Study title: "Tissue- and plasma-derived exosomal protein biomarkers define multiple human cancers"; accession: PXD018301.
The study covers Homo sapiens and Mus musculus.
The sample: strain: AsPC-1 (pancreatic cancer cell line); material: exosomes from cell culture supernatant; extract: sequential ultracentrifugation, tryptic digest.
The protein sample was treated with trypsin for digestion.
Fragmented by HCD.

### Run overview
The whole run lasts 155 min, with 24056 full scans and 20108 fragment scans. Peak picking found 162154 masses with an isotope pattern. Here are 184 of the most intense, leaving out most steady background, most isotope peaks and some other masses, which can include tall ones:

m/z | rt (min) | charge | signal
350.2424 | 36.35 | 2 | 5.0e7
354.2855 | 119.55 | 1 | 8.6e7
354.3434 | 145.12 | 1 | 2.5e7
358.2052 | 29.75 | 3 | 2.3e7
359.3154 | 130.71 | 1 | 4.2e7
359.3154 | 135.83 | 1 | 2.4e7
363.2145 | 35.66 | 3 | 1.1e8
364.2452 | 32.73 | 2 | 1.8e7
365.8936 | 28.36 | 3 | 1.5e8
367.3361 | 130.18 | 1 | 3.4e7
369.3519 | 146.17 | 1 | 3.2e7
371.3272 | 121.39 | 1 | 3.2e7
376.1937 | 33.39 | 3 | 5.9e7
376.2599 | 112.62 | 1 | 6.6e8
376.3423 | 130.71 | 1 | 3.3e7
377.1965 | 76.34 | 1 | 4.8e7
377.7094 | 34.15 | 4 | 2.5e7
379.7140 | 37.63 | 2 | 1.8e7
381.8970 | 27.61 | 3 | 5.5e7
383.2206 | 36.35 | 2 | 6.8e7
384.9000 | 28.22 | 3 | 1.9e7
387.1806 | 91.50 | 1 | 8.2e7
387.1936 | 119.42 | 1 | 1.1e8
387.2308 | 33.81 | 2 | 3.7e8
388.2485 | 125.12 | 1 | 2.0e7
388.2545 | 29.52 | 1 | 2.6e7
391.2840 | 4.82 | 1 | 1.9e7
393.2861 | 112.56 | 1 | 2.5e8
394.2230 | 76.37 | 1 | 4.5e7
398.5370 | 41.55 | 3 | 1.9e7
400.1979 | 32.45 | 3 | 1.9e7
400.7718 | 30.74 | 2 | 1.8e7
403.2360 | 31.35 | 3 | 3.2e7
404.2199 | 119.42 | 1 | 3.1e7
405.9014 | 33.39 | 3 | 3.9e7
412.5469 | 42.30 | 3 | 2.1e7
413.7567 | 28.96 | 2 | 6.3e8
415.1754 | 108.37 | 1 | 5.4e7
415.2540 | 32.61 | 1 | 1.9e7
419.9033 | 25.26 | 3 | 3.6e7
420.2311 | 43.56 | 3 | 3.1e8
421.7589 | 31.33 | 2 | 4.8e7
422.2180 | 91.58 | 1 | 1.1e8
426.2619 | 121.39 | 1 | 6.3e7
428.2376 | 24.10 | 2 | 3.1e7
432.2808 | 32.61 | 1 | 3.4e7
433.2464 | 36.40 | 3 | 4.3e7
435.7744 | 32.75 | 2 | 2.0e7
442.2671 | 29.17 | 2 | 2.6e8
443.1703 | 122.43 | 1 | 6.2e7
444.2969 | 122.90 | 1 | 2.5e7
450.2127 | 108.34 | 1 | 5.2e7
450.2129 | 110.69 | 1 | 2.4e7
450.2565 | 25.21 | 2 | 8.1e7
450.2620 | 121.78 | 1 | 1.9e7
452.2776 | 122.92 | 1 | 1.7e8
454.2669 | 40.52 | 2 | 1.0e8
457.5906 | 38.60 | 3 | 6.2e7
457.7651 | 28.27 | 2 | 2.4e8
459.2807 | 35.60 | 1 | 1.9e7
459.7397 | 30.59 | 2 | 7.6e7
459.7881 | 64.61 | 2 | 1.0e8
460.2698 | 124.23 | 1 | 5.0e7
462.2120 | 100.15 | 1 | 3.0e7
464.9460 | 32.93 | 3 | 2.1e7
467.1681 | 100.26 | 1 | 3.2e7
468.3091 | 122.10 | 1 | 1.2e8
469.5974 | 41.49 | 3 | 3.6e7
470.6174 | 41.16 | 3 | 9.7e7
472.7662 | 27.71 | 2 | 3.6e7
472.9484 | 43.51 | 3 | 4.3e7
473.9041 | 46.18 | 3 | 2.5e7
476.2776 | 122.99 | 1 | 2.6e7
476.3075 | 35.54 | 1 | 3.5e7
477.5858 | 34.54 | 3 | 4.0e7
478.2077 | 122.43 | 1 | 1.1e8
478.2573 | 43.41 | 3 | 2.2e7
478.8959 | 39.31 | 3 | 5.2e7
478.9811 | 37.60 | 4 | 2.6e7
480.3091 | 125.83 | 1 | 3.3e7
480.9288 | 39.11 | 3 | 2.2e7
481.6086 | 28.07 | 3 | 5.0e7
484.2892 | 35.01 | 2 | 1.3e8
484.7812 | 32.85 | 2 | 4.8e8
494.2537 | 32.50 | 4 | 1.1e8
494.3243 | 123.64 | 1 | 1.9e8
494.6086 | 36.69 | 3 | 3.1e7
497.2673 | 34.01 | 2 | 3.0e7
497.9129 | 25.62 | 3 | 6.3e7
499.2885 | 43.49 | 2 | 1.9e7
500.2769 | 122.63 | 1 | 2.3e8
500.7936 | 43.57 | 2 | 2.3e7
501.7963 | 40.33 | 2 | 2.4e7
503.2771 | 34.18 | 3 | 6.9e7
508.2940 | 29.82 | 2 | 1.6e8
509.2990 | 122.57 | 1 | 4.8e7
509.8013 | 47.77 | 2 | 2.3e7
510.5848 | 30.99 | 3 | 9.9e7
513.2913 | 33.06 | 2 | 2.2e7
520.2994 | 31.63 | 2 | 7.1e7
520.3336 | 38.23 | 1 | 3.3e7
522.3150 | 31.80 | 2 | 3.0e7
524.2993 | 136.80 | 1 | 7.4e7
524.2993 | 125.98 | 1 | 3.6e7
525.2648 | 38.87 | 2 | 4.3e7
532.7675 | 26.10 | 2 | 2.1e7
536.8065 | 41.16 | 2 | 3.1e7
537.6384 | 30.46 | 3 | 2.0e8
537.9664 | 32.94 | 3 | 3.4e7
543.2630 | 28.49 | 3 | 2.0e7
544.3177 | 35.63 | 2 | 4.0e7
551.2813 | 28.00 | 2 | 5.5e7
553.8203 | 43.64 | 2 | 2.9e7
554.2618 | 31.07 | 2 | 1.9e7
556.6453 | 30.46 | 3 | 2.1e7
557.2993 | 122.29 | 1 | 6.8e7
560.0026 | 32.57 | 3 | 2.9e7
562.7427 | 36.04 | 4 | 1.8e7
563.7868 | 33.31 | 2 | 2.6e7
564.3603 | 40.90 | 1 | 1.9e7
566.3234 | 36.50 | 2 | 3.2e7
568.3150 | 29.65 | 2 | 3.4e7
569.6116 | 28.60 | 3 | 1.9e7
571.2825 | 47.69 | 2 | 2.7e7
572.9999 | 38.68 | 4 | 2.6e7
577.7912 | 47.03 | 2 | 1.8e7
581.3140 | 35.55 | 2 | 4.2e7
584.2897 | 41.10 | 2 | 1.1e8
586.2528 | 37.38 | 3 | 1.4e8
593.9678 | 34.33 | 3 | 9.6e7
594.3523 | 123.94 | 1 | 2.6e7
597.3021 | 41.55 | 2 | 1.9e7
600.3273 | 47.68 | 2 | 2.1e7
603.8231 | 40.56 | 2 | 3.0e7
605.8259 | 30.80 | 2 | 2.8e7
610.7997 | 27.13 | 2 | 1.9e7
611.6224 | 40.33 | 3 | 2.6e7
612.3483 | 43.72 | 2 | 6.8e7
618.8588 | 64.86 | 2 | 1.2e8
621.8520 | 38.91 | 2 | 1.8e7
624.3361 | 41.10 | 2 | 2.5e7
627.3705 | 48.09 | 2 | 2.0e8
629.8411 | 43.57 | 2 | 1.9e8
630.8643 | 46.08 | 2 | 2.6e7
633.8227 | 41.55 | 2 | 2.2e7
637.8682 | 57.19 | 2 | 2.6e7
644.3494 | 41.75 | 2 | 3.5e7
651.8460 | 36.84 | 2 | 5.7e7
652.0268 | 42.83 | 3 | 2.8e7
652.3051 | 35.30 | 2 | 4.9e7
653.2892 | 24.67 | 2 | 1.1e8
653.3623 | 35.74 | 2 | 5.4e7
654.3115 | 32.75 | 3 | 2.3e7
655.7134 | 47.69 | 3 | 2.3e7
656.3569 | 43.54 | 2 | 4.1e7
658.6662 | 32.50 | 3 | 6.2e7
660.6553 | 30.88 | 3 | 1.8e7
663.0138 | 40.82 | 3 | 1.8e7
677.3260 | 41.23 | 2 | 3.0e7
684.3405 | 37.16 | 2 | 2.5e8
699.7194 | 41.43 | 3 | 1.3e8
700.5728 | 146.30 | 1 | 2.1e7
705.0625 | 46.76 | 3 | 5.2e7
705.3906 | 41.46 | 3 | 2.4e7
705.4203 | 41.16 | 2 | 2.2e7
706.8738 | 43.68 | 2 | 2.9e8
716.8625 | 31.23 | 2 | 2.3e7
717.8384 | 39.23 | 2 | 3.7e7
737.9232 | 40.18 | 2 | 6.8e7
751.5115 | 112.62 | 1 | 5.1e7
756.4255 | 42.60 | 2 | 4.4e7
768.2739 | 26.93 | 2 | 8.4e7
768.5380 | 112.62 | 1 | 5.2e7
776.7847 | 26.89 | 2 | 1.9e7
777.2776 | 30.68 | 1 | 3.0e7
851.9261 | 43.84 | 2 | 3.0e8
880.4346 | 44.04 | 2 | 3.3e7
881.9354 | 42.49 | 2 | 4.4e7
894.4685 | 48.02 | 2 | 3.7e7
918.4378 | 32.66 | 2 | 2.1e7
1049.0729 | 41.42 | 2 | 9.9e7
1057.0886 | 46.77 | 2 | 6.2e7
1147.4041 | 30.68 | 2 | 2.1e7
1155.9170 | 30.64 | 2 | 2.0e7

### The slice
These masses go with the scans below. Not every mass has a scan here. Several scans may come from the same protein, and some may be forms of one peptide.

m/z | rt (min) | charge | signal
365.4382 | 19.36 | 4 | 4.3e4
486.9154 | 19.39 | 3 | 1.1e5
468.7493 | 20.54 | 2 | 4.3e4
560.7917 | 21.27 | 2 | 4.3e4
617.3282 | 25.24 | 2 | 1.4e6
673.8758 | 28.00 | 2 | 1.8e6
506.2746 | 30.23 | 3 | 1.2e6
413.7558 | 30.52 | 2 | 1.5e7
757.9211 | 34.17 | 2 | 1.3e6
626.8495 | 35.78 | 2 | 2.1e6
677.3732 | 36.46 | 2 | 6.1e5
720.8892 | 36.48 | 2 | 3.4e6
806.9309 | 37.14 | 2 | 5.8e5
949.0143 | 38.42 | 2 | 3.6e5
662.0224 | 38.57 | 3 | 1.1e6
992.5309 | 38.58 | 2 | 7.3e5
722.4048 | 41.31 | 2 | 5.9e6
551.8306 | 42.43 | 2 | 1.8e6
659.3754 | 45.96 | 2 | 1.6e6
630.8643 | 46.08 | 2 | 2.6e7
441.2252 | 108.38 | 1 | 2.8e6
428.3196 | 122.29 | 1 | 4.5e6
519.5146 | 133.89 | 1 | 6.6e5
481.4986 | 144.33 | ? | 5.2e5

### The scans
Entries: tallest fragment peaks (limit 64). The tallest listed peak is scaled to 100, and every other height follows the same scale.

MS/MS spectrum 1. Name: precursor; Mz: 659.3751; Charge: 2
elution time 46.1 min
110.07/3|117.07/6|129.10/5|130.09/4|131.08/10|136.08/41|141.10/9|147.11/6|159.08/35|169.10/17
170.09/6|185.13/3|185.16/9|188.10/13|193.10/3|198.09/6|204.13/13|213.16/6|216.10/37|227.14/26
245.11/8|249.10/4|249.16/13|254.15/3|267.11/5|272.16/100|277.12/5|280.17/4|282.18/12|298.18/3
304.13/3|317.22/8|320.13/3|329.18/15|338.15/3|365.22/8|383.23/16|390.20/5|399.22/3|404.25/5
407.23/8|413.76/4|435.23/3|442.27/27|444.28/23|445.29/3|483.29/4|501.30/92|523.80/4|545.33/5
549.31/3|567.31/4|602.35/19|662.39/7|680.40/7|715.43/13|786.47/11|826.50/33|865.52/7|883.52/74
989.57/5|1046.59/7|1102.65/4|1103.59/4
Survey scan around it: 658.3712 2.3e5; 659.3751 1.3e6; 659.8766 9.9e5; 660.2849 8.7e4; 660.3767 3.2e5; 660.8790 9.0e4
Annotation: none made
Best match: no confident match

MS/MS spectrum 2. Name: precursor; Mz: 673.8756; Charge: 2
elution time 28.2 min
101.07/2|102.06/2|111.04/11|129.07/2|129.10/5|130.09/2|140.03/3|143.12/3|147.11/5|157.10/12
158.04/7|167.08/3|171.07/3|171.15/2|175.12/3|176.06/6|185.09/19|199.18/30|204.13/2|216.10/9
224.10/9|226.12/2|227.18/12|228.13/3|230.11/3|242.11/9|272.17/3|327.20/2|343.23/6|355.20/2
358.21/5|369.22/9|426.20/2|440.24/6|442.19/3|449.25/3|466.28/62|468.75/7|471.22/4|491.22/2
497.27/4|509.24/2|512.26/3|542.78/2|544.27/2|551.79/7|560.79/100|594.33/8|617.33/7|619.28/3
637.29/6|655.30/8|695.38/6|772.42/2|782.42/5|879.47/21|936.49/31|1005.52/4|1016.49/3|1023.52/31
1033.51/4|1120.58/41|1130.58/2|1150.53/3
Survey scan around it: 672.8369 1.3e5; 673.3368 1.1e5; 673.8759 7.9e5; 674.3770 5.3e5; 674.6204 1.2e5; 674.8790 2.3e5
Annotation: {"101.07": "Q immonium", "157.10": "internal-PS-CO", "167.08": "internal-PS-H2O", "175.12": "y1", "185.09": "internal-PS", "199.18": "a2", "224.10": "internal-PSG-H2O", "226.12": "internal-QP", "227.18": "b2", "230.11": "internal-TQ", "242.11": "internal-PSG", "272.17": "y2", "355.20": "internal-LPSG", "369.22": "y3", "426.20": "internal-PSGPS", "440.24": "y8^2+", "449.25": "y4-NH3", "466.28": "y4", "468.75": "y9^2+", "512.26": "y10^2+", "551.79": "y11-H2O^2+", "560.79": "y11^2+", "594.33": "y5", "617.33": "y12^2+", "695.38": "y6", "782.42": "y7", "879.47": "y8", "936.49": "y9", "1023.52": "y10", "1120.58": "y11"}
Best match: ILPSGPSTQPPPR
Probability correct: 99%
From: Gag-Pol polyprotein (Q1KYL9, Mus musculus)

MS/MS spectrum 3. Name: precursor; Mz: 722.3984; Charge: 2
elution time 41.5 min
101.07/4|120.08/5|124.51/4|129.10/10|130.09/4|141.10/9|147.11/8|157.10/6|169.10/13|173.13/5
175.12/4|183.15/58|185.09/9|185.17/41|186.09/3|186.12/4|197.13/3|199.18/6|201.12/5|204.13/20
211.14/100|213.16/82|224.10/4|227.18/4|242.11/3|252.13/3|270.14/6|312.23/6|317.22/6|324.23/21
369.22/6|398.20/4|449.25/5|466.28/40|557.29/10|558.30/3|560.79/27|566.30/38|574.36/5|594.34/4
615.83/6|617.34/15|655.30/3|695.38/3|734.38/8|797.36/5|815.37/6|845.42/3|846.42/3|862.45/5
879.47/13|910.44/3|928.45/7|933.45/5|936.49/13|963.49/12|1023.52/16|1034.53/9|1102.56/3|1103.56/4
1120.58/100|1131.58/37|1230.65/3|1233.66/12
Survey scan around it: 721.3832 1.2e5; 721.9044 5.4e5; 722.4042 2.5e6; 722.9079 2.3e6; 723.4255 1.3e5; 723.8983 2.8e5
Against scan 2, this peptide measures about 97.05 Da heavier. Shared peaks include that scan's y5, y6, y8, y9, y10, y11, y11^2+ and y12^2+. Moved by the same mass: scan 2's b2 to 324.23 (b3 here).
Annotation: {"101.07": "Q immonium", "157.10": "internal-PS-CO", "175.12": "y1", "183.15": "a2", "185.09": "internal-PS", "199.18": "internal-IL-CO", "211.14": "b2", "224.10": "internal-PSG-H2O", "227.18": "internal-IL", "242.11": "internal-PSG", "324.23": "b3", "369.22": "y3", "449.25": "y4-NH3", "466.28": "y4", "560.79": "y11^2+", "594.34": "y5", "617.34": "y12^2+", "695.38": "y6", "862.45": "y8-NH3", "879.47": "y8", "936.49": "y9", "1023.52": "y10", "1102.56": "y11-H2O", "1103.56": "y11-H2O 13C", "1120.58": "y11", "1233.66": "y12"}
Best match: PILPSGPSTQPPPR
Probability correct: 90%
From: Gag-Pol polyprotein (Q1KYL9, Mus musculus)

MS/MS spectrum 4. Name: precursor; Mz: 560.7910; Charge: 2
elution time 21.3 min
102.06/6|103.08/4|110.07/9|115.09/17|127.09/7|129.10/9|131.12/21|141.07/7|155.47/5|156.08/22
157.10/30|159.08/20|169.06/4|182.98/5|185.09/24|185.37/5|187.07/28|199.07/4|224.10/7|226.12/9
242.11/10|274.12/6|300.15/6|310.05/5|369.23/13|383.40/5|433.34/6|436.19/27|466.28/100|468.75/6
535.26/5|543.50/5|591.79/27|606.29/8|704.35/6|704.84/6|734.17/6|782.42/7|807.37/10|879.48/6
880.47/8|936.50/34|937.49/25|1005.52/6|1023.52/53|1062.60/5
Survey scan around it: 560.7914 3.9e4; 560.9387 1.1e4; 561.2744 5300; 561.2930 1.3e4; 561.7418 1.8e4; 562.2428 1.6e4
Relative to scan 2, the neutral mass is about 226.17 Da lighter. Shared peaks include that scan's y3, y4, y7, y8, y9^2+ and y10.
Annotation: {"157.10": "a2", "185.09": "b2", "224.10": "b3-H2O", "226.12": "internal-QP", "242.11": "b3", "369.23": "y3", "466.28": "y4", "468.75": "y9^2+", "782.42": "y7", "879.48": "y8", "1005.52": "y10-H2O", "1023.52": "y10"}
Best match: PSGPSTQPPPR
Probability correct: 99%
From: Gag-Pol polyprotein (Q1KYL9, Mus musculus)

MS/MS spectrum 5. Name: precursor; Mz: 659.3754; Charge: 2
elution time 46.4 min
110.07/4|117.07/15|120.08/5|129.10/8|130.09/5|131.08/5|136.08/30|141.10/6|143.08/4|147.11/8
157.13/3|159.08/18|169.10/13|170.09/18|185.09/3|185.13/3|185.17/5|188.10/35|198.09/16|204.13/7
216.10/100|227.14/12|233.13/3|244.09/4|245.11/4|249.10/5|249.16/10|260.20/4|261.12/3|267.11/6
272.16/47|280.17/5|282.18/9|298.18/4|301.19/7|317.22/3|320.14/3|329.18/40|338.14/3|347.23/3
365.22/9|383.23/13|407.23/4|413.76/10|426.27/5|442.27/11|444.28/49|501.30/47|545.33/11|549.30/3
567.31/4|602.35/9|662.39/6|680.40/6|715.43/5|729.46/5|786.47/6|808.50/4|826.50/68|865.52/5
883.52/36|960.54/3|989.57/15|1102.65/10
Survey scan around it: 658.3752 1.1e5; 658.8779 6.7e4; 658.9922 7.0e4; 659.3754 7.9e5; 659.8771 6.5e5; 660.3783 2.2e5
Annotation: {"117.07": "a1", "129.10": "y1-H2O", "130.09": "y1-NH3", "136.08": "Y immonium", "141.10": "internal-PA-CO", "147.11": "y1", "157.13": "internal-AL-CO", "169.10": "internal-PA", "185.09": "internal-PS", "185.13": "internal-AL", "188.10": "a2", "198.09": "b2-H2O", "216.10": "b2", "233.13": "internal-YP-CO", "260.20": "y2", "261.12": "internal-YP", "280.17": "internal-PSI-H2O", "282.18": "internal-PAL", "298.18": "internal-PSI", "301.19": "a3", "329.18": "b3", "347.23": "y3", "383.23": "internal-PALT", "413.76": "y8^2+", "426.27": "y4-H2O", "444.28": "y4", "545.33": "y5", "567.31": "internal-PALTPS", "729.46": "y7", "808.50": "y8-H2O", "826.50": "y8", "989.57": "y9", "1102.65": "y10"}
Best match: [+57.0215]-SALYPALTPSIK
Probability correct: 75%
From: Gag-Pol polyprotein (Q1KYL9, Mus musculus), if the peptide is right

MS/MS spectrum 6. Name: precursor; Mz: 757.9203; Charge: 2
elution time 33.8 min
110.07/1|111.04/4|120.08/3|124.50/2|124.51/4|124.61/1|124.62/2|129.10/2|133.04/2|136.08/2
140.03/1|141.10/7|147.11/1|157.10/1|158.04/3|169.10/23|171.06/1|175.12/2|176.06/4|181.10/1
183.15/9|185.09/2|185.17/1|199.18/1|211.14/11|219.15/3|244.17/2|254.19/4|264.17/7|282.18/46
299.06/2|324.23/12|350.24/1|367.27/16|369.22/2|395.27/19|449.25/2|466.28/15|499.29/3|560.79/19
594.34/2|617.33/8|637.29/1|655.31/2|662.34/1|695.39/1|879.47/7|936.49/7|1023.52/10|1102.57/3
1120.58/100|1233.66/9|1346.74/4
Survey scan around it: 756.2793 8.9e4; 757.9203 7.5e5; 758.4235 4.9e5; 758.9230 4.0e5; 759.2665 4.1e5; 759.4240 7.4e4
Against scan 3, this peptide measures about 71.04 Da heavier. Recurring here: that scan's y6, y8, y9, y10, y11, y11^2+, y12 and y12^2+. Moved by the same mass: scan 3's b2 to 282.18 (b3 here), b3 to 395.27 (b4 here).
Annotation: {"141.10": "a2", "157.10": "internal-PS-CO", "169.10": "b2", "175.12": "y1", "183.15": "internal-PI-CO", "185.09": "internal-PS", "211.14": "internal-PI", "254.19": "a3", "264.17": "b3-H2O", "282.18": "b3", "324.23": "internal-PIL", "367.27": "a4", "369.22": "y3", "395.27": "b4", "449.25": "y4-NH3", "466.28": "y4", "560.79": "y11^2+", "594.34": "y5", "617.33": "y12^2+", "695.39": "y6", "879.47": "y8", "936.49": "y9", "1023.52": "y10", "1102.57": "y11-H2O", "1120.58": "y11", "1233.66": "y12", "1346.74": "y13"}
Best match: APILPSGPSTQPPPR
Probability correct: 99%
From: Gag-Pol polyprotein (Q1KYL9, Mus musculus)

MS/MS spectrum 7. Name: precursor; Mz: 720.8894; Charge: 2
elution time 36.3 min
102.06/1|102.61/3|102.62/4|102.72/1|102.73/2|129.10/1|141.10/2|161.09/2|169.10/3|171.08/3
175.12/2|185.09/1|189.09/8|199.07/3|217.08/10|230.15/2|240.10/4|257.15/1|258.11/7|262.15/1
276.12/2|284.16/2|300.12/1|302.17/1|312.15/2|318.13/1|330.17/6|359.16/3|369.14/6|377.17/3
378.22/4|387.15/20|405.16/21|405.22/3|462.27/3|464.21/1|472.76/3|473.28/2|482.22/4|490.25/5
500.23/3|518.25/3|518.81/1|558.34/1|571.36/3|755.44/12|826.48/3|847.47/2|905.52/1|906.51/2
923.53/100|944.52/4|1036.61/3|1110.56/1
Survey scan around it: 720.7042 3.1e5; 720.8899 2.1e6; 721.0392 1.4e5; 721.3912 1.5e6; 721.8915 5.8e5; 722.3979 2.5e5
Annotation: {"102.06": "E immonium", "141.10": "internal-PA-CO", "161.09": "a2", "169.10": "internal-PA", "171.08": "b2-H2O", "175.12": "y1", "185.09": "internal-PS", "189.09": "b2", "199.07": "internal-SE-H2O", "217.08": "internal-SE", "258.11": "b3-H2O", "262.15": "y2", "276.12": "b3", "300.12": "internal-TSE-H2O", "312.15": "internal-SEI-H2O", "318.13": "internal-TSE", "330.17": "internal-SEI", "377.17": "a4", "378.22": "y7^2+", "387.15": "b4-H2O", "405.16": "b4", "462.27": "y9^2+", "490.25": "a5", "500.23": "b5-H2O", "518.25": "b5", "518.81": "y10^2+", "571.36": "y5", "755.44": "y7", "826.48": "y8", "905.52": "y9-H2O", "906.51": "y9-NH3", "923.53": "y9", "1036.61": "y10"}
Best match: STSEIPAPSPIVSR
Probability correct: 99%
From: Gag-Pol polyprotein (Q1KYL9, Mus musculus)

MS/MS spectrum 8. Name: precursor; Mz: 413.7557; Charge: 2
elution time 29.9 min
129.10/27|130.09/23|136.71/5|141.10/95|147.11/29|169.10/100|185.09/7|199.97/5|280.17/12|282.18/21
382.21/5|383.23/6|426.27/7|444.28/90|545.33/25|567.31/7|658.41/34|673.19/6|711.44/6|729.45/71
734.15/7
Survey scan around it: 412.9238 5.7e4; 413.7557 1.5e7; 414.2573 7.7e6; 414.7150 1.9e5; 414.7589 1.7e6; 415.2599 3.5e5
Annotation: {"129.10": "y1-H2O", "130.09": "y1-NH3", "141.10": "a2", "147.11": "y1", "169.10": "b2", "185.09": "internal-PS", "282.18": "b3", "383.23": "b4", "426.27": "y4-H2O", "444.28": "y4", "545.33": "y5", "567.31": "b6", "658.41": "y6", "711.44": "y7-H2O", "729.45": "y7"}
Best match: PALTPSIK
Probability correct: 99%
From: Gag-Pol polyprotein (Q1KYL9, Mus musculus)

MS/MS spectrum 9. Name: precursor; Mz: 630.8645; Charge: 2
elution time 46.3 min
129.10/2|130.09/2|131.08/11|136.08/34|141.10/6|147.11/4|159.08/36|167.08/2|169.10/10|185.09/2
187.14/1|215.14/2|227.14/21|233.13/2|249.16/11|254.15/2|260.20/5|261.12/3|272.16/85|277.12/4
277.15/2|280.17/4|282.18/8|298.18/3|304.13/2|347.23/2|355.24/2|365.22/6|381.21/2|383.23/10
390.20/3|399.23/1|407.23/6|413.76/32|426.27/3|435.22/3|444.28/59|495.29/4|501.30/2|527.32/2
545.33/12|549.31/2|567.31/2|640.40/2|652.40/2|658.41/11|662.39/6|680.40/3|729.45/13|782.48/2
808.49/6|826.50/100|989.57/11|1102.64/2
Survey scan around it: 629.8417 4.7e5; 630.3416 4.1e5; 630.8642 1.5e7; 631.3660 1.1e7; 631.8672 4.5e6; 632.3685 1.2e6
Against scan 8, this peptide measures about 434.22 Da heavier. Shared peaks include that scan's y1, y4, y5, y6 and y7.
Annotation: {"129.10": "y1-H2O", "130.09": "y1-NH3", "131.08": "a2", "136.08": "Y immonium", "141.10": "internal-PA-CO", "147.11": "y1", "159.08": "b2", "167.08": "internal-PS-H2O", "169.10": "internal-PA", "185.09": "internal-PS", "187.14": "internal-LT-CO", "215.14": "internal-LT", "233.13": "internal-YP-CO", "249.16": "internal-LY-CO", "254.15": "b3-H2O", "260.20": "y2", "261.12": "internal-YP", "272.16": "b3", "277.15": "internal-LY", "280.17": "internal-PSI-H2O", "282.18": "internal-PAL", "298.18": "internal-PSI", "347.23": "y3", "383.23": "internal-PALT", "399.23": "internal-LTPS", "407.23": "a4", "413.76": "y8^2+", "426.27": "y4-H2O", "435.22": "b4", "444.28": "y4", "495.29": "y9^2+", "527.32": "y5-H2O", "545.33": "y5", "567.31": "internal-PALTPS", "640.40": "y6-H2O", "658.41": "y6", "729.45": "y7", "808.49": "y8-H2O", "826.50": "y8", "989.57": "y9", "1102.64": "y10"}
Best match: SALYPALTPSIK
Probability correct: 99%
From: Gag-Pol polyprotein (Q1KYL9, Mus musculus)

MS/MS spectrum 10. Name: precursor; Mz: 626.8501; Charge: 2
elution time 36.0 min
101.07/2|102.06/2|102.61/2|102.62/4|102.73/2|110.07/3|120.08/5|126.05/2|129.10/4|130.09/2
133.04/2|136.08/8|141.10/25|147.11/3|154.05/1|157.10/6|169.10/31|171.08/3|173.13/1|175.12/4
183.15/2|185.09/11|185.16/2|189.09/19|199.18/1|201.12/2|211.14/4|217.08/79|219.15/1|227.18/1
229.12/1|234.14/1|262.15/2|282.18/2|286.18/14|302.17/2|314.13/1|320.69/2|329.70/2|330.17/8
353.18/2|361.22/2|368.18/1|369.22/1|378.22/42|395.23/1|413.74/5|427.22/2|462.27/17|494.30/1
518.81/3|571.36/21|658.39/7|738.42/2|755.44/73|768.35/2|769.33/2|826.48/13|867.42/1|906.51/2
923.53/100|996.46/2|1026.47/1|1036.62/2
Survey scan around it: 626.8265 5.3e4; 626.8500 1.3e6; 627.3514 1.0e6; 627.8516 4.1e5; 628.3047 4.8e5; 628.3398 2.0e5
Compared with scan 7, this peptide measures about 188.08 Da lighter. The peaks in common include that scan's y5, y7, y7^2+, y8, y9, y9^2+, y10 and y10^2+. Shifted by that mass: that scan's b4 to 217.08 (b2 here), b5 to 330.17 (b3 here).
Annotation: {"102.06": "E immonium", "141.10": "internal-PA-CO", "157.10": "internal-PS-CO", "169.10": "internal-PA", "175.12": "y1", "183.15": "internal-IP-CO", "185.09": "internal-PS", "189.09": "a2", "211.14": "internal-IP", "217.08": "b2", "262.15": "y2", "282.18": "internal-IPA", "302.17": "a3", "320.69": "y6-H2O^2+", "329.70": "y6^2+", "330.17": "b3", "353.18": "internal-PAPS", "361.22": "y3", "369.22": "y7-H2O^2+", "378.22": "y7^2+", "395.23": "internal-PSPI", "413.74": "y8^2+", "427.22": "b4", "462.27": "y9^2+", "494.30": "internal-PSPIV", "518.81": "y10^2+", "571.36": "y5", "658.39": "y6", "738.42": "y7-NH3", "755.44": "y7", "826.48": "y8", "906.51": "y9-NH3", "923.53": "y9", "1036.62": "y10"}
Best match: SEIPAPSPIVSR
Probability correct: 99%
From: Gag-Pol polyprotein (Q1KYL9, Mus musculus)

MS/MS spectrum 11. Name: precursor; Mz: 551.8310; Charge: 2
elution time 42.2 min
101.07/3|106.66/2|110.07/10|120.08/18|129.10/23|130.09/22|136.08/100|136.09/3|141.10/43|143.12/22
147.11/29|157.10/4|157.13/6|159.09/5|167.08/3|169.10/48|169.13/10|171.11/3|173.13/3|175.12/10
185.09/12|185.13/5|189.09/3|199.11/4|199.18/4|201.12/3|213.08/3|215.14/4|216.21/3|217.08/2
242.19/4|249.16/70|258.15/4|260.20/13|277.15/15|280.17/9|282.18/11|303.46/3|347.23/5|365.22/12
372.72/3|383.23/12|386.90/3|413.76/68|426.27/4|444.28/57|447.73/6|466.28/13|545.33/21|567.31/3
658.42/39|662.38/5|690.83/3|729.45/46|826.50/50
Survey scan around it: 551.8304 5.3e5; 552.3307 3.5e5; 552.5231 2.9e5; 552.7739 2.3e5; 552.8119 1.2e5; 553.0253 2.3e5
Relative to scan 9, the neutral mass is about 158.07 Da lighter. Recurring here: scan 9's y2, y3, y4, y5, y6, y7, y8 and y8^2+. Shifted by that mass: scan 9's b4 to 277.15 (b2 here).
Annotation: {"129.10": "y1-H2O", "130.09": "y1-NH3", "136.08": "Y immonium", "141.10": "internal-PA-CO", "147.11": "y1", "157.10": "internal-PS-CO", "157.13": "internal-AL-CO", "167.08": "internal-PS-H2O", "169.10": "internal-PA", "171.11": "internal-TP-CO", "173.13": "internal-SI-CO", "185.09": "internal-PS", "185.13": "internal-AL", "199.11": "internal-TP", "201.12": "internal-SI", "215.14": "internal-LT", "242.19": "y2-H2O", "249.16": "a2", "260.20": "y2", "277.15": "b2", "282.18": "internal-PAL", "347.23": "y3", "383.23": "internal-PALT", "413.76": "y8^2+", "444.28": "y4", "545.33": "y5", "567.31": "internal-PALTPS", "658.42": "y6", "729.45": "y7", "826.50": "y8"}
Best match: LYPALTPSIK
Probability correct: 99%
From: Gag-Pol polyprotein (Q1KYL9, Mus musculus)

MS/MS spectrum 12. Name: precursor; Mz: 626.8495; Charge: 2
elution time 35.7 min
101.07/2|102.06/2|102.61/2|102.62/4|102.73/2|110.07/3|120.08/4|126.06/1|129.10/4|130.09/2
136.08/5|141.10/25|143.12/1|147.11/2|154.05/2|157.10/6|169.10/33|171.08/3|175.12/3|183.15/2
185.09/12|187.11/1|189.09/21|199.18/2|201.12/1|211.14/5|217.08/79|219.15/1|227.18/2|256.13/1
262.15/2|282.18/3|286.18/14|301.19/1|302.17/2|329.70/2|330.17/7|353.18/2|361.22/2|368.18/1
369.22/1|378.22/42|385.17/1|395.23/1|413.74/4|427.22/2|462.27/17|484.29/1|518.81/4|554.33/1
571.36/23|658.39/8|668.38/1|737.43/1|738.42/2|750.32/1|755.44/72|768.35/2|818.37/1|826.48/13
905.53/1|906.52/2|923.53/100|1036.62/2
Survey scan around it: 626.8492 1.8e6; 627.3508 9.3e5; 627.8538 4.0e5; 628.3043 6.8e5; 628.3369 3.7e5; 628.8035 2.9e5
The same precursor as scan 10 and at about the same time. The peaks in common include scan 10's y7, y7^2+, y8, y8^2+, y9, y9^2+, y10 and y10^2+.
Annotation: {"102.06": "E immonium", "141.10": "internal-PA-CO", "157.10": "internal-PS-CO", "169.10": "internal-PA", "175.12": "y1", "183.15": "internal-IP-CO", "185.09": "internal-PS", "187.11": "internal-VS", "189.09": "a2", "211.14": "internal-IP", "217.08": "b2", "256.13": "internal-APS", "262.15": "y2", "282.18": "internal-IPA", "302.17": "a3", "329.70": "y6^2+", "330.17": "b3", "353.18": "internal-PAPS", "361.22": "y3", "369.22": "y7-H2O^2+", "378.22": "y7^2+", "395.23": "internal-PSPI", "413.74": "y8^2+", "427.22": "b4", "462.27": "y9^2+", "518.81": "y10^2+", "554.33": "y5-NH3", "571.36": "y5", "658.39": "y6", "737.43": "y7-H2O", "738.42": "y7-NH3", "755.44": "y7", "826.48": "y8", "905.53": "y9-H2O", "923.53": "y9", "1036.62": "y10"}
Best match: SEIPAPSPIVSR
Probability correct: 99%
From: Gag-Pol polyprotein (Q1KYL9, Mus musculus)

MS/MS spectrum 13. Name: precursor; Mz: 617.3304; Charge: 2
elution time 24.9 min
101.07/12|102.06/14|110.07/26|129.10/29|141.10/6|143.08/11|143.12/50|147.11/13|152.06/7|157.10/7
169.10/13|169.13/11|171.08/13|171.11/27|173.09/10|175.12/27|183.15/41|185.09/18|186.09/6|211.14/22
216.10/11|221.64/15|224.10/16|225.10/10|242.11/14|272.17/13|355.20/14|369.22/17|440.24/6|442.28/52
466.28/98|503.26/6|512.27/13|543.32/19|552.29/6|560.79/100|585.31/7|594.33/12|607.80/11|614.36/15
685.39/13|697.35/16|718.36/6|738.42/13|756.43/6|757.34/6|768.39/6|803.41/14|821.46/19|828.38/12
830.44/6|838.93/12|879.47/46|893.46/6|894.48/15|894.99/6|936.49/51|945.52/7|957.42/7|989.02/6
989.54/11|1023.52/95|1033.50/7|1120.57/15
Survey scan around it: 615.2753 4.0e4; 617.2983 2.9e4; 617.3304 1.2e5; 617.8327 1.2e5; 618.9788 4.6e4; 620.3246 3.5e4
Compared with scan 4, the neutral mass is about 113.08 Da heavier. Recurring here: scan 4's y3, y4, y8 and y10. Shifted by that mass: that scan's b3 to 355.20 (b4 here).
Annotation: {"101.07": "Q immonium", "157.10": "internal-PS-CO", "175.12": "y1", "183.15": "a2", "185.09": "internal-PS", "211.14": "b2", "224.10": "internal-PSG-H2O", "242.11": "internal-PSG", "272.17": "y2", "355.20": "b4", "369.22": "y3", "440.24": "y8^2+", "466.28": "y4", "503.26": "y10-H2O^2+", "512.27": "y10^2+", "552.29": "y11-NH3^2+", "560.79": "y11^2+", "594.33": "y5", "768.39": "b8", "879.47": "y8", "936.49": "y9", "1023.52": "y10", "1120.57": "y11"}
Best match: LPSGPSTQPPPR
Probability correct: 90%
From: Gag-Pol polyprotein (Q1KYL9, Mus musculus)

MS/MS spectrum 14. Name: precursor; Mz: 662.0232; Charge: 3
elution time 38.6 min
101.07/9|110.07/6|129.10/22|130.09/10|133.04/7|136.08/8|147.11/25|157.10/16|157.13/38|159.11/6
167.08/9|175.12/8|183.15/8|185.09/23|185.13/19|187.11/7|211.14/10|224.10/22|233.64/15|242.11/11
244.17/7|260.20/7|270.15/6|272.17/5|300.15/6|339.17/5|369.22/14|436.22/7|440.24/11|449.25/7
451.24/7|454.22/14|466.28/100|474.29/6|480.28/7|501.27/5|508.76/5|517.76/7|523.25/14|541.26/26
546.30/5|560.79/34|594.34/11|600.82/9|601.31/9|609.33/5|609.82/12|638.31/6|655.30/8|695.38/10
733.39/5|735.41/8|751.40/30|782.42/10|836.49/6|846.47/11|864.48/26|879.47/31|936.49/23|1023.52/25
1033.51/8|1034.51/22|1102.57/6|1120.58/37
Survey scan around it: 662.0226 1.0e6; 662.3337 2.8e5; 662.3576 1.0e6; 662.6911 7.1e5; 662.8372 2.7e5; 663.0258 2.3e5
Relative to scan 6, this peptide measures about 469.22 Da heavier. Recurring here: scan 6's y4, y5, y6, y8, y9, y10, y11 and y11^2+. Shifted by that mass: scan 6's b2 to 638.31 (b7 here), b3 to 751.40 (b8 here), b4 to 864.48 (b9 here).
Annotation: {"101.07": "Q immonium", "157.10": "a2", "167.08": "b2-H2O", "175.12": "y1", "183.15": "internal-PI-CO", "185.09": "b2", "211.14": "internal-PI", "224.10": "internal-PSG-H2O", "233.64": "y4^2+", "242.11": "internal-PSG", "270.15": "internal-PTA", "272.17": "y2", "339.17": "internal-PSGP", "369.22": "y3", "440.24": "y8^2+", "449.25": "y4-NH3", "466.28": "y4", "480.28": "internal-PTAPI", "523.25": "b6-H2O", "541.26": "b6", "560.79": "y11^2+", "594.34": "y5", "638.31": "b7", "695.38": "y6", "733.39": "b8-H2O", "751.40": "b8", "782.42": "y7", "836.49": "a9", "846.47": "b9-H2O", "864.48": "b9", "879.47": "y8", "936.49": "y9", "1023.52": "y10", "1102.57": "y11-H2O", "1120.58": "y11"}
Best match: SPSPTAPILPSGPSTQPPPR
Probability correct: 99%
From: Gag-Pol polyprotein (Q1KYL9, Mus musculus)

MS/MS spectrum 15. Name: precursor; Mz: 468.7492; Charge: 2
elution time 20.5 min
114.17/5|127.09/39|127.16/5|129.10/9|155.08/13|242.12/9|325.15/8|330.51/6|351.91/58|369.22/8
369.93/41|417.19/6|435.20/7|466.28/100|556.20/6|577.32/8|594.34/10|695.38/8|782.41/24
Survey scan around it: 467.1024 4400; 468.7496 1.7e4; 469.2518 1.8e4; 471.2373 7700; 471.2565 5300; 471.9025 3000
Compared with scan 4, this peptide measures about 184.08 Da lighter. Recurring here: scan 4's y3, y4 and y7. Moved by the same mass: that scan's y8 to 695.38 (y6 here).
Annotation: {"127.09": "a2", "155.08": "b2", "242.12": "b3", "325.15": "b4-H2O", "369.22": "y3", "466.28": "y4", "577.32": "y5-NH3", "594.34": "y5", "695.38": "y6", "782.41": "y7"}
Best match: GPSTQPPPR
Probability correct: 99%
From: Gag-Pol polyprotein (Q1KYL9, Mus musculus)

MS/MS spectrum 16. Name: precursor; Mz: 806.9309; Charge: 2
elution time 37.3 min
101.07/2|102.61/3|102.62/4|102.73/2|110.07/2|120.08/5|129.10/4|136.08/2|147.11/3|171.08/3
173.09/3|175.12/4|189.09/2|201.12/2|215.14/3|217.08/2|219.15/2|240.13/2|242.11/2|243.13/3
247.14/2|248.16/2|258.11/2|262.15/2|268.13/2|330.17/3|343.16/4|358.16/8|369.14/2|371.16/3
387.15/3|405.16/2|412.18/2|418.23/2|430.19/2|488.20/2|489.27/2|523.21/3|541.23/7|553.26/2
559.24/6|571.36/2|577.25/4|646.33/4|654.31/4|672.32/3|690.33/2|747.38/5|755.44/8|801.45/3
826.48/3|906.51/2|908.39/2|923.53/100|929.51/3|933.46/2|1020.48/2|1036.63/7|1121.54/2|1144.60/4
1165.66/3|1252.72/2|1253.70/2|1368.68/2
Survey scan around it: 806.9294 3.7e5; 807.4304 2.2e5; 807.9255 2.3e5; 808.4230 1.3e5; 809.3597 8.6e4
Relative to scan 7, the neutral mass is about 172.08 Da heavier. Shared peaks include scan 7's y1, y2, y5, y7, y8 and y9. Moved by the same mass: scan 7's b4 to 577.25 (b6 here), b5 to 690.33 (b7 here).
Annotation: {"171.08": "internal-TS-H2O", "173.09": "b2", "175.12": "y1", "189.09": "internal-TS", "215.14": "internal-EI-CO", "217.08": "internal-SE", "242.11": "b3-H2O", "243.13": "internal-EI", "262.15": "y2", "330.17": "internal-SEI", "343.16": "b4-H2O", "405.16": "internal-STSE", "430.19": "b5-H2O", "559.24": "b6-H2O", "571.36": "y5", "577.25": "b6", "672.32": "b7-H2O", "690.33": "b7", "755.44": "y7", "826.48": "y8", "906.51": "y9-NH3", "923.53": "y9", "1165.66": "y11"}
Best match: ATSTSEIPAPSPIVSR
Probability correct: 99%
From: Gag-Pol polyprotein (Q1KYL9, Mus musculus)

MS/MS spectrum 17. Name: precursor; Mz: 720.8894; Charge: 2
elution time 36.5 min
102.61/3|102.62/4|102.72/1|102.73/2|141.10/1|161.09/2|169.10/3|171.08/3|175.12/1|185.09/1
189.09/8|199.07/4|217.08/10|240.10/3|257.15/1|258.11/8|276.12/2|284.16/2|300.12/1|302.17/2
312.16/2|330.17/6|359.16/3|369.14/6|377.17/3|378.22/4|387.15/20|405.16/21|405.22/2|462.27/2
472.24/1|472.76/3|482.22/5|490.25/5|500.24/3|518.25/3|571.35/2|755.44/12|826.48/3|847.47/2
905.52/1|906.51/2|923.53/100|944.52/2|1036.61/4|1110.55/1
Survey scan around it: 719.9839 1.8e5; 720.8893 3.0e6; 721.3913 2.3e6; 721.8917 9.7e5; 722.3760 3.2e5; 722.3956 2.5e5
The same precursor as scan 7 and at about the same time. Shared peaks include that scan's y1, y5, y7, y7^2+, y8, y9, y9^2+ and y10.
Annotation: {"141.10": "internal-PA-CO", "161.09": "a2", "169.10": "internal-PA", "171.08": "b2-H2O", "175.12": "y1", "185.09": "internal-PS", "189.09": "b2", "199.07": "internal-SE-H2O", "217.08": "internal-SE", "258.11": "b3-H2O", "276.12": "b3", "312.16": "internal-SEI-H2O", "330.17": "internal-SEI", "377.17": "a4", "378.22": "y7^2+", "387.15": "b4-H2O", "405.16": "b4", "462.27": "y9^2+", "490.25": "a5", "500.24": "b5-H2O", "518.25": "b5", "571.35": "y5", "755.44": "y7", "826.48": "y8", "905.52": "y9-H2O", "906.51": "y9-NH3", "923.53": "y9", "1036.61": "y10"}
Best match: STSEIPAPSPIVSR
Probability correct: 99%
From: Gag-Pol polyprotein (Q1KYL9, Mus musculus)

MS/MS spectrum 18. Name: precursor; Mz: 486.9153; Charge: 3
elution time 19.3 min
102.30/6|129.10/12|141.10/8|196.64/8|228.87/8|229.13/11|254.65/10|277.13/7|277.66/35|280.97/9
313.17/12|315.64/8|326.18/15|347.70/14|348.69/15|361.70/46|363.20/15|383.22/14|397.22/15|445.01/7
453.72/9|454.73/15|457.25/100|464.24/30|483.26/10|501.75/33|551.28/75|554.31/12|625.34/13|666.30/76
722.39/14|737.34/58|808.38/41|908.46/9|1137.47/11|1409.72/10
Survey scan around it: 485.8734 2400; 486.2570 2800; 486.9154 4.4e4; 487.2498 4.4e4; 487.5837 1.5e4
Annotation: {"229.13": "b4^2+", "277.66": "b5^2+", "326.18": "b6^2+", "361.70": "b7^2+", "363.20": "y3", "397.22": "b8^2+", "454.73": "b9^2+", "457.25": "b4", "464.24": "y4", "501.75": "y10^2+", "551.28": "y5", "554.31": "b5", "666.30": "y6", "722.39": "b7", "737.34": "y7", "808.38": "y8", "908.46": "b9"}
Best match: GKRDPPAADSTTSR
Probability correct: 99%
From: Gag-Pol polyprotein (Q1KYL9, Mus musculus)

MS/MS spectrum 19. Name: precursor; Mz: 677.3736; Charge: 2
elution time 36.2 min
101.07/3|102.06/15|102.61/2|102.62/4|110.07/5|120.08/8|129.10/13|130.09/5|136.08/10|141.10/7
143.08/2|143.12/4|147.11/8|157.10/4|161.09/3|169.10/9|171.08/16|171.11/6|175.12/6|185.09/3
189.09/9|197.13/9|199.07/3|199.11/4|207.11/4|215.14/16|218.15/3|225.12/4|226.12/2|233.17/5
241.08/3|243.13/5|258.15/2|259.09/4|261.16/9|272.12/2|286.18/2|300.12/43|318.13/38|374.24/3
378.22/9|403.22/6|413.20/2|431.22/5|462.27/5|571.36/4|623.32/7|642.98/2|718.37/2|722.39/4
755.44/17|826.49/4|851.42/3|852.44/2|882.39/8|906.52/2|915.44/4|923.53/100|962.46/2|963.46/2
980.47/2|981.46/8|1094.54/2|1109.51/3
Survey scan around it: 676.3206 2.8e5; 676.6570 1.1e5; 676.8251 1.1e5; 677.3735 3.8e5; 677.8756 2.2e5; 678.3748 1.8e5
Relative to scan 7, this peptide measures about 87.03 Da lighter. The two peak together, so the shorter may have broken off the longer in the ion source. Recurring here: scan 7's y1, y5, y7, y7^2+, y8, y9 and y9^2+. Shifted by that mass: that scan's b3 to 189.09 (b2 here), b4 to 318.13 (b3 here), b5 to 431.22 (b4 here).
Annotation: {"102.06": "E immonium", "141.10": "internal-PA-CO", "157.10": "internal-PS-CO", "161.09": "a2", "169.10": "internal-PA", "171.08": "b2-H2O", "175.12": "y1", "185.09": "internal-PS", "189.09": "b2", "215.14": "internal-EI-CO", "225.12": "internal-EI-H2O", "243.13": "internal-EI", "300.12": "b3-H2O", "318.13": "b3", "378.22": "y7^2+", "403.22": "a4", "413.20": "b4-H2O", "431.22": "b4", "462.27": "y9^2+", "571.36": "y5", "755.44": "y7", "826.49": "y8", "923.53": "y9"}
Best match: TSEIPAPSPIVSR
Probability correct: 99%
From: Gag-Pol polyprotein (Q1KYL9, Mus musculus)

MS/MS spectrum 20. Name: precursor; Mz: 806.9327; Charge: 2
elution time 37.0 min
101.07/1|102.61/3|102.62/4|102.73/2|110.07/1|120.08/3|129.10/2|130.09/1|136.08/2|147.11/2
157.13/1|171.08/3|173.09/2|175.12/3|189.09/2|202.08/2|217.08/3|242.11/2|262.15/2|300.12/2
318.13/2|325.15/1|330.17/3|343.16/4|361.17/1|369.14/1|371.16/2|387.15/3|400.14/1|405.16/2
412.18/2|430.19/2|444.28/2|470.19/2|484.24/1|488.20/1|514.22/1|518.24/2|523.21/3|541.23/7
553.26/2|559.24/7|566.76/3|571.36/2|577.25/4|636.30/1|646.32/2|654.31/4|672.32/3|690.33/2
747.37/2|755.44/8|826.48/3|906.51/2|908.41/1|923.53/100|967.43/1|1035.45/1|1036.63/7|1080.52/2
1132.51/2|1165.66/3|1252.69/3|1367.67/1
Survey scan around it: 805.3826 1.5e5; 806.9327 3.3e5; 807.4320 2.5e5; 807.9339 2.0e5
Same precursor as scan 16 and at about the same time. The peaks in common include that scan's b7, y1, y2, y5, y7, y8, y9 and y11.
Annotation: {"171.08": "internal-TS-H2O", "173.09": "b2", "175.12": "y1", "189.09": "internal-TS", "217.08": "internal-SE", "242.11": "b3-H2O", "262.15": "y2", "300.12": "internal-TSE-H2O", "318.13": "internal-TSE", "330.17": "internal-SEI", "343.16": "b4-H2O", "361.17": "b4", "405.16": "internal-STSE", "430.19": "b5-H2O", "559.24": "b6-H2O", "571.36": "y5", "577.25": "b6", "672.32": "b7-H2O", "690.33": "b7", "755.44": "y7", "826.48": "y8", "906.51": "y9-NH3", "923.53": "y9", "1165.66": "y11", "1252.69": "y12"}
Best match: ATSTSEIPAPSPIVSR
Probability correct: 99%
From: Gag-Pol polyprotein (Q1KYL9, Mus musculus)

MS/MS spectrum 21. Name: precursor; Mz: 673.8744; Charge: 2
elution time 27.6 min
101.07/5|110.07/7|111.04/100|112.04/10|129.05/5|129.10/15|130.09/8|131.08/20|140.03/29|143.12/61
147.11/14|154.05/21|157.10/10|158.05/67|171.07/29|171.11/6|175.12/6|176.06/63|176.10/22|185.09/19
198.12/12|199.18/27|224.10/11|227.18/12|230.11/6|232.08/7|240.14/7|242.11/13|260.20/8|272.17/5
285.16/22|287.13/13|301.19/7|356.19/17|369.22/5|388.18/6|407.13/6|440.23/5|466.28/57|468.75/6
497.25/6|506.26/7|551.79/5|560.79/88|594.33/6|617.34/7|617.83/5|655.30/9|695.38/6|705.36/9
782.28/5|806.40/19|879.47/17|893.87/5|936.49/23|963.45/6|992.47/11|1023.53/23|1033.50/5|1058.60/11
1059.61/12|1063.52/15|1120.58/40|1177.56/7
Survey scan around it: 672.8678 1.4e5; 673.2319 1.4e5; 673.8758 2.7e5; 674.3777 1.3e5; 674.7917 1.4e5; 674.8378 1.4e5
The same precursor as scan 2. The peaks in common include that scan's y8, y8^2+, y9, y9^2+, y10, y11, y11^2+ and y12^2+.
Annotation: {"101.07": "Q immonium", "175.12": "y1", "199.18": "a2", "224.10": "internal-PSG-H2O", "227.18": "b2", "242.11": "internal-PSG", "272.17": "y2", "369.22": "y3", "440.23": "y8^2+", "466.28": "y4", "468.75": "y9^2+", "551.79": "y11-H2O^2+", "560.79": "y11^2+", "594.33": "y5", "617.34": "y12^2+", "695.38": "y6", "879.47": "y8", "936.49": "y9", "1023.53": "y10", "1120.58": "y11"}
Best match: ILPSGPSTQPPPR
Probability correct: 99%
From: Gag-Pol polyprotein (Q1KYL9, Mus musculus)

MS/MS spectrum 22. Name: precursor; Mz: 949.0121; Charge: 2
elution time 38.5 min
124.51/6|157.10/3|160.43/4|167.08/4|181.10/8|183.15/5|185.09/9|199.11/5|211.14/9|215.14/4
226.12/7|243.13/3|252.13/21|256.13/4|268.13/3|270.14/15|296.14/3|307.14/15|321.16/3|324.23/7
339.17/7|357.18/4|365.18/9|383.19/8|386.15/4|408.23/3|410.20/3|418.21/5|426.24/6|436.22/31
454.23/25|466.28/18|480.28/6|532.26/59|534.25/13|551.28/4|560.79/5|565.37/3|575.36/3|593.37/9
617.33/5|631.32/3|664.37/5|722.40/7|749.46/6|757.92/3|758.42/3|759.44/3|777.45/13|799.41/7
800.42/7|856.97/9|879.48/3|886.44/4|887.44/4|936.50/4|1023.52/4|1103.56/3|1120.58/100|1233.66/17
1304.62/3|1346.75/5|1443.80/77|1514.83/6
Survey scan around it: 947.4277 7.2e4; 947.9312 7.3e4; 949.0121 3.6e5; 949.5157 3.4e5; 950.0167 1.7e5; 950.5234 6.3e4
Compared with scan 14, the neutral mass is about 87.04 Da lighter. Recurring here: that scan's y4, y8, y9, y10, y11 and y11^2+. Shifted by that mass: that scan's b6 to 454.23 (b5 here), b7 to 551.28 (b6 here), b8 to 664.37 (b7 here), b9 to 777.45 (b8 here).
Annotation: {"157.10": "a2", "167.08": "b2-H2O", "181.10": "internal-PT-H2O", "183.15": "internal-PI-CO", "185.09": "b2", "199.11": "internal-PT", "211.14": "internal-PI", "226.12": "internal-QP", "252.13": "internal-PTA-H2O", "270.14": "internal-PTA", "324.23": "internal-PIL", "339.17": "internal-PSGP", "357.18": "internal-SPTA", "365.18": "b4-H2O", "383.19": "b4", "426.24": "a5", "436.22": "b5-H2O", "454.23": "b5", "466.28": "y4", "480.28": "internal-PTAPI", "551.28": "b6", "560.79": "y11^2+", "593.37": "internal-PTAPIL", "617.33": "y12^2+", "664.37": "b7", "722.40": "y14^2+", "749.46": "a8", "757.92": "y15^2+", "758.42": "y15^2+ 13C", "759.44": "b8-H2O", "777.45": "b8", "856.97": "y17^2+", "879.48": "y8", "936.50": "y9", "1023.52": "y10", "1120.58": "y11", "1233.66": "y12", "1346.75": "y13", "1443.80": "y14", "1514.83": "y15"}
Best match: PSPTAPILPSGPSTQPPPR
Probability correct: 99%
From: Gag-Pol polyprotein (Q1KYL9, Mus musculus)

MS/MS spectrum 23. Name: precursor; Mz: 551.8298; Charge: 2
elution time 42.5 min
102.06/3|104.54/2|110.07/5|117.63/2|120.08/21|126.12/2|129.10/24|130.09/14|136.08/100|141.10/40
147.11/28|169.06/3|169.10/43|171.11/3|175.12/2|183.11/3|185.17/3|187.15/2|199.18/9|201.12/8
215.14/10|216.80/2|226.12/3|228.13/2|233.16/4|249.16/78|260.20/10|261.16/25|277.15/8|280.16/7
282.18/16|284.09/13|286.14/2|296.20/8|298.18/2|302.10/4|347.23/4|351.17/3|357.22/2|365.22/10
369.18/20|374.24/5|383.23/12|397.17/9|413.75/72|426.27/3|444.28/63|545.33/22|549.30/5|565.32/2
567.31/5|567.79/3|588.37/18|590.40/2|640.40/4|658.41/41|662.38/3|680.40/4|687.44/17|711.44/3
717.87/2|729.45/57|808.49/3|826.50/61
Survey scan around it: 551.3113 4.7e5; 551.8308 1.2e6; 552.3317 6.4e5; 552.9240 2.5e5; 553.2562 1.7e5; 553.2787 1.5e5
The same precursor as scan 11 and at about the same time. Recurring here: scan 11's y2, y3, y4, y5, y6, y7, y8 and y8^2+.
Annotation: {"129.10": "y1-H2O", "130.09": "y1-NH3", "136.08": "Y immonium", "141.10": "internal-PA-CO", "147.11": "y1", "169.10": "internal-PA", "183.11": "internal-SI-H2O", "201.12": "internal-SI", "215.14": "internal-LT", "249.16": "a2", "260.20": "y2", "277.15": "b2", "280.16": "internal-PSI-H2O", "282.18": "internal-PAL", "286.14": "internal-TPS", "298.18": "internal-PSI", "347.23": "y3", "383.23": "internal-PALT", "413.75": "y8^2+", "426.27": "y4-H2O", "444.28": "y4", "545.33": "y5", "567.31": "internal-PALTPS", "640.40": "y6-H2O", "658.41": "y6", "711.44": "y7-H2O", "729.45": "y7", "808.49": "y8-H2O", "826.50": "y8"}
Best match: LYPALTPSIK
Probability correct: 99%
From: Gag-Pol polyprotein (Q1KYL9, Mus musculus)

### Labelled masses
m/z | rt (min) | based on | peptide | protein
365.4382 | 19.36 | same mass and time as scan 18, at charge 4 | GKRDPPAADSTTSR | Gag-Pol polyprotein (Q1KYL9)
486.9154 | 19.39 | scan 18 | GKRDPPAADSTTSR | Gag-Pol polyprotein (Q1KYL9)
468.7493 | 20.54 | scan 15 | GPSTQPPPR | Gag-Pol polyprotein (Q1KYL9)
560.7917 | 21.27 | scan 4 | PSGPSTQPPPR | Gag-Pol polyprotein (Q1KYL9)
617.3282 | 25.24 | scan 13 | LPSGPSTQPPPR | Gag-Pol polyprotein (Q1KYL9)
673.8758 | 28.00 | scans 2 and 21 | ILPSGPSTQPPPR | Gag-Pol polyprotein (Q1KYL9)
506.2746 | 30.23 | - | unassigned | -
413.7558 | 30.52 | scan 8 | PALTPSIK | Gag-Pol polyprotein (Q1KYL9)
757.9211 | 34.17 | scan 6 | APILPSGPSTQPPPR | Gag-Pol polyprotein (Q1KYL9)
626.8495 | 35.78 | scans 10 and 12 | SEIPAPSPIVSR | Gag-Pol polyprotein (Q1KYL9)
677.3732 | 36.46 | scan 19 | TSEIPAPSPIVSR | Gag-Pol polyprotein (Q1KYL9)
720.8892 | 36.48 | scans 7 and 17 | STSEIPAPSPIVSR | Gag-Pol polyprotein (Q1KYL9)
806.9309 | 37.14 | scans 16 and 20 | ATSTSEIPAPSPIVSR | Gag-Pol polyprotein (Q1KYL9)
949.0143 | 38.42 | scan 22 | PSPTAPILPSGPSTQPPPR | Gag-Pol polyprotein (Q1KYL9)
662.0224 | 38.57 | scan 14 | SPSPTAPILPSGPSTQPPPR | Gag-Pol polyprotein (Q1KYL9)
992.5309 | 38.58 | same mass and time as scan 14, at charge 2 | SPSPTAPILPSGPSTQPPPR | Gag-Pol polyprotein (Q1KYL9)
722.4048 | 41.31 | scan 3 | PILPSGPSTQPPPR | Gag-Pol polyprotein (Q1KYL9)
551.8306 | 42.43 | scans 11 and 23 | LYPALTPSIK | Gag-Pol polyprotein (Q1KYL9)
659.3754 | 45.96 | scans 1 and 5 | [+57.0215]-SALYPALTPSIK (uncertain) | Gag-Pol polyprotein (Q1KYL9), if the peptide is right
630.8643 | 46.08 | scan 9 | SALYPALTPSIK | Gag-Pol polyprotein (Q1KYL9)
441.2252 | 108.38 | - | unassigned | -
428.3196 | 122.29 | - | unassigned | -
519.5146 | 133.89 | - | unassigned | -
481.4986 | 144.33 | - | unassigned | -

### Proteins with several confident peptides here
- Scans 2, 3, 4, 6, 7, 8, 9, 10, 11, 12, 13, 14, 15, 16, 17, 18, 19, 20, 21, 22 and 23: 16 peptides of Gag-Pol polyprotein (Q1KYL9, Mus musculus). These scans cover residues 106-137, 181-196 and 199-212 of its 1734 residues. Scan 5 may belong here too.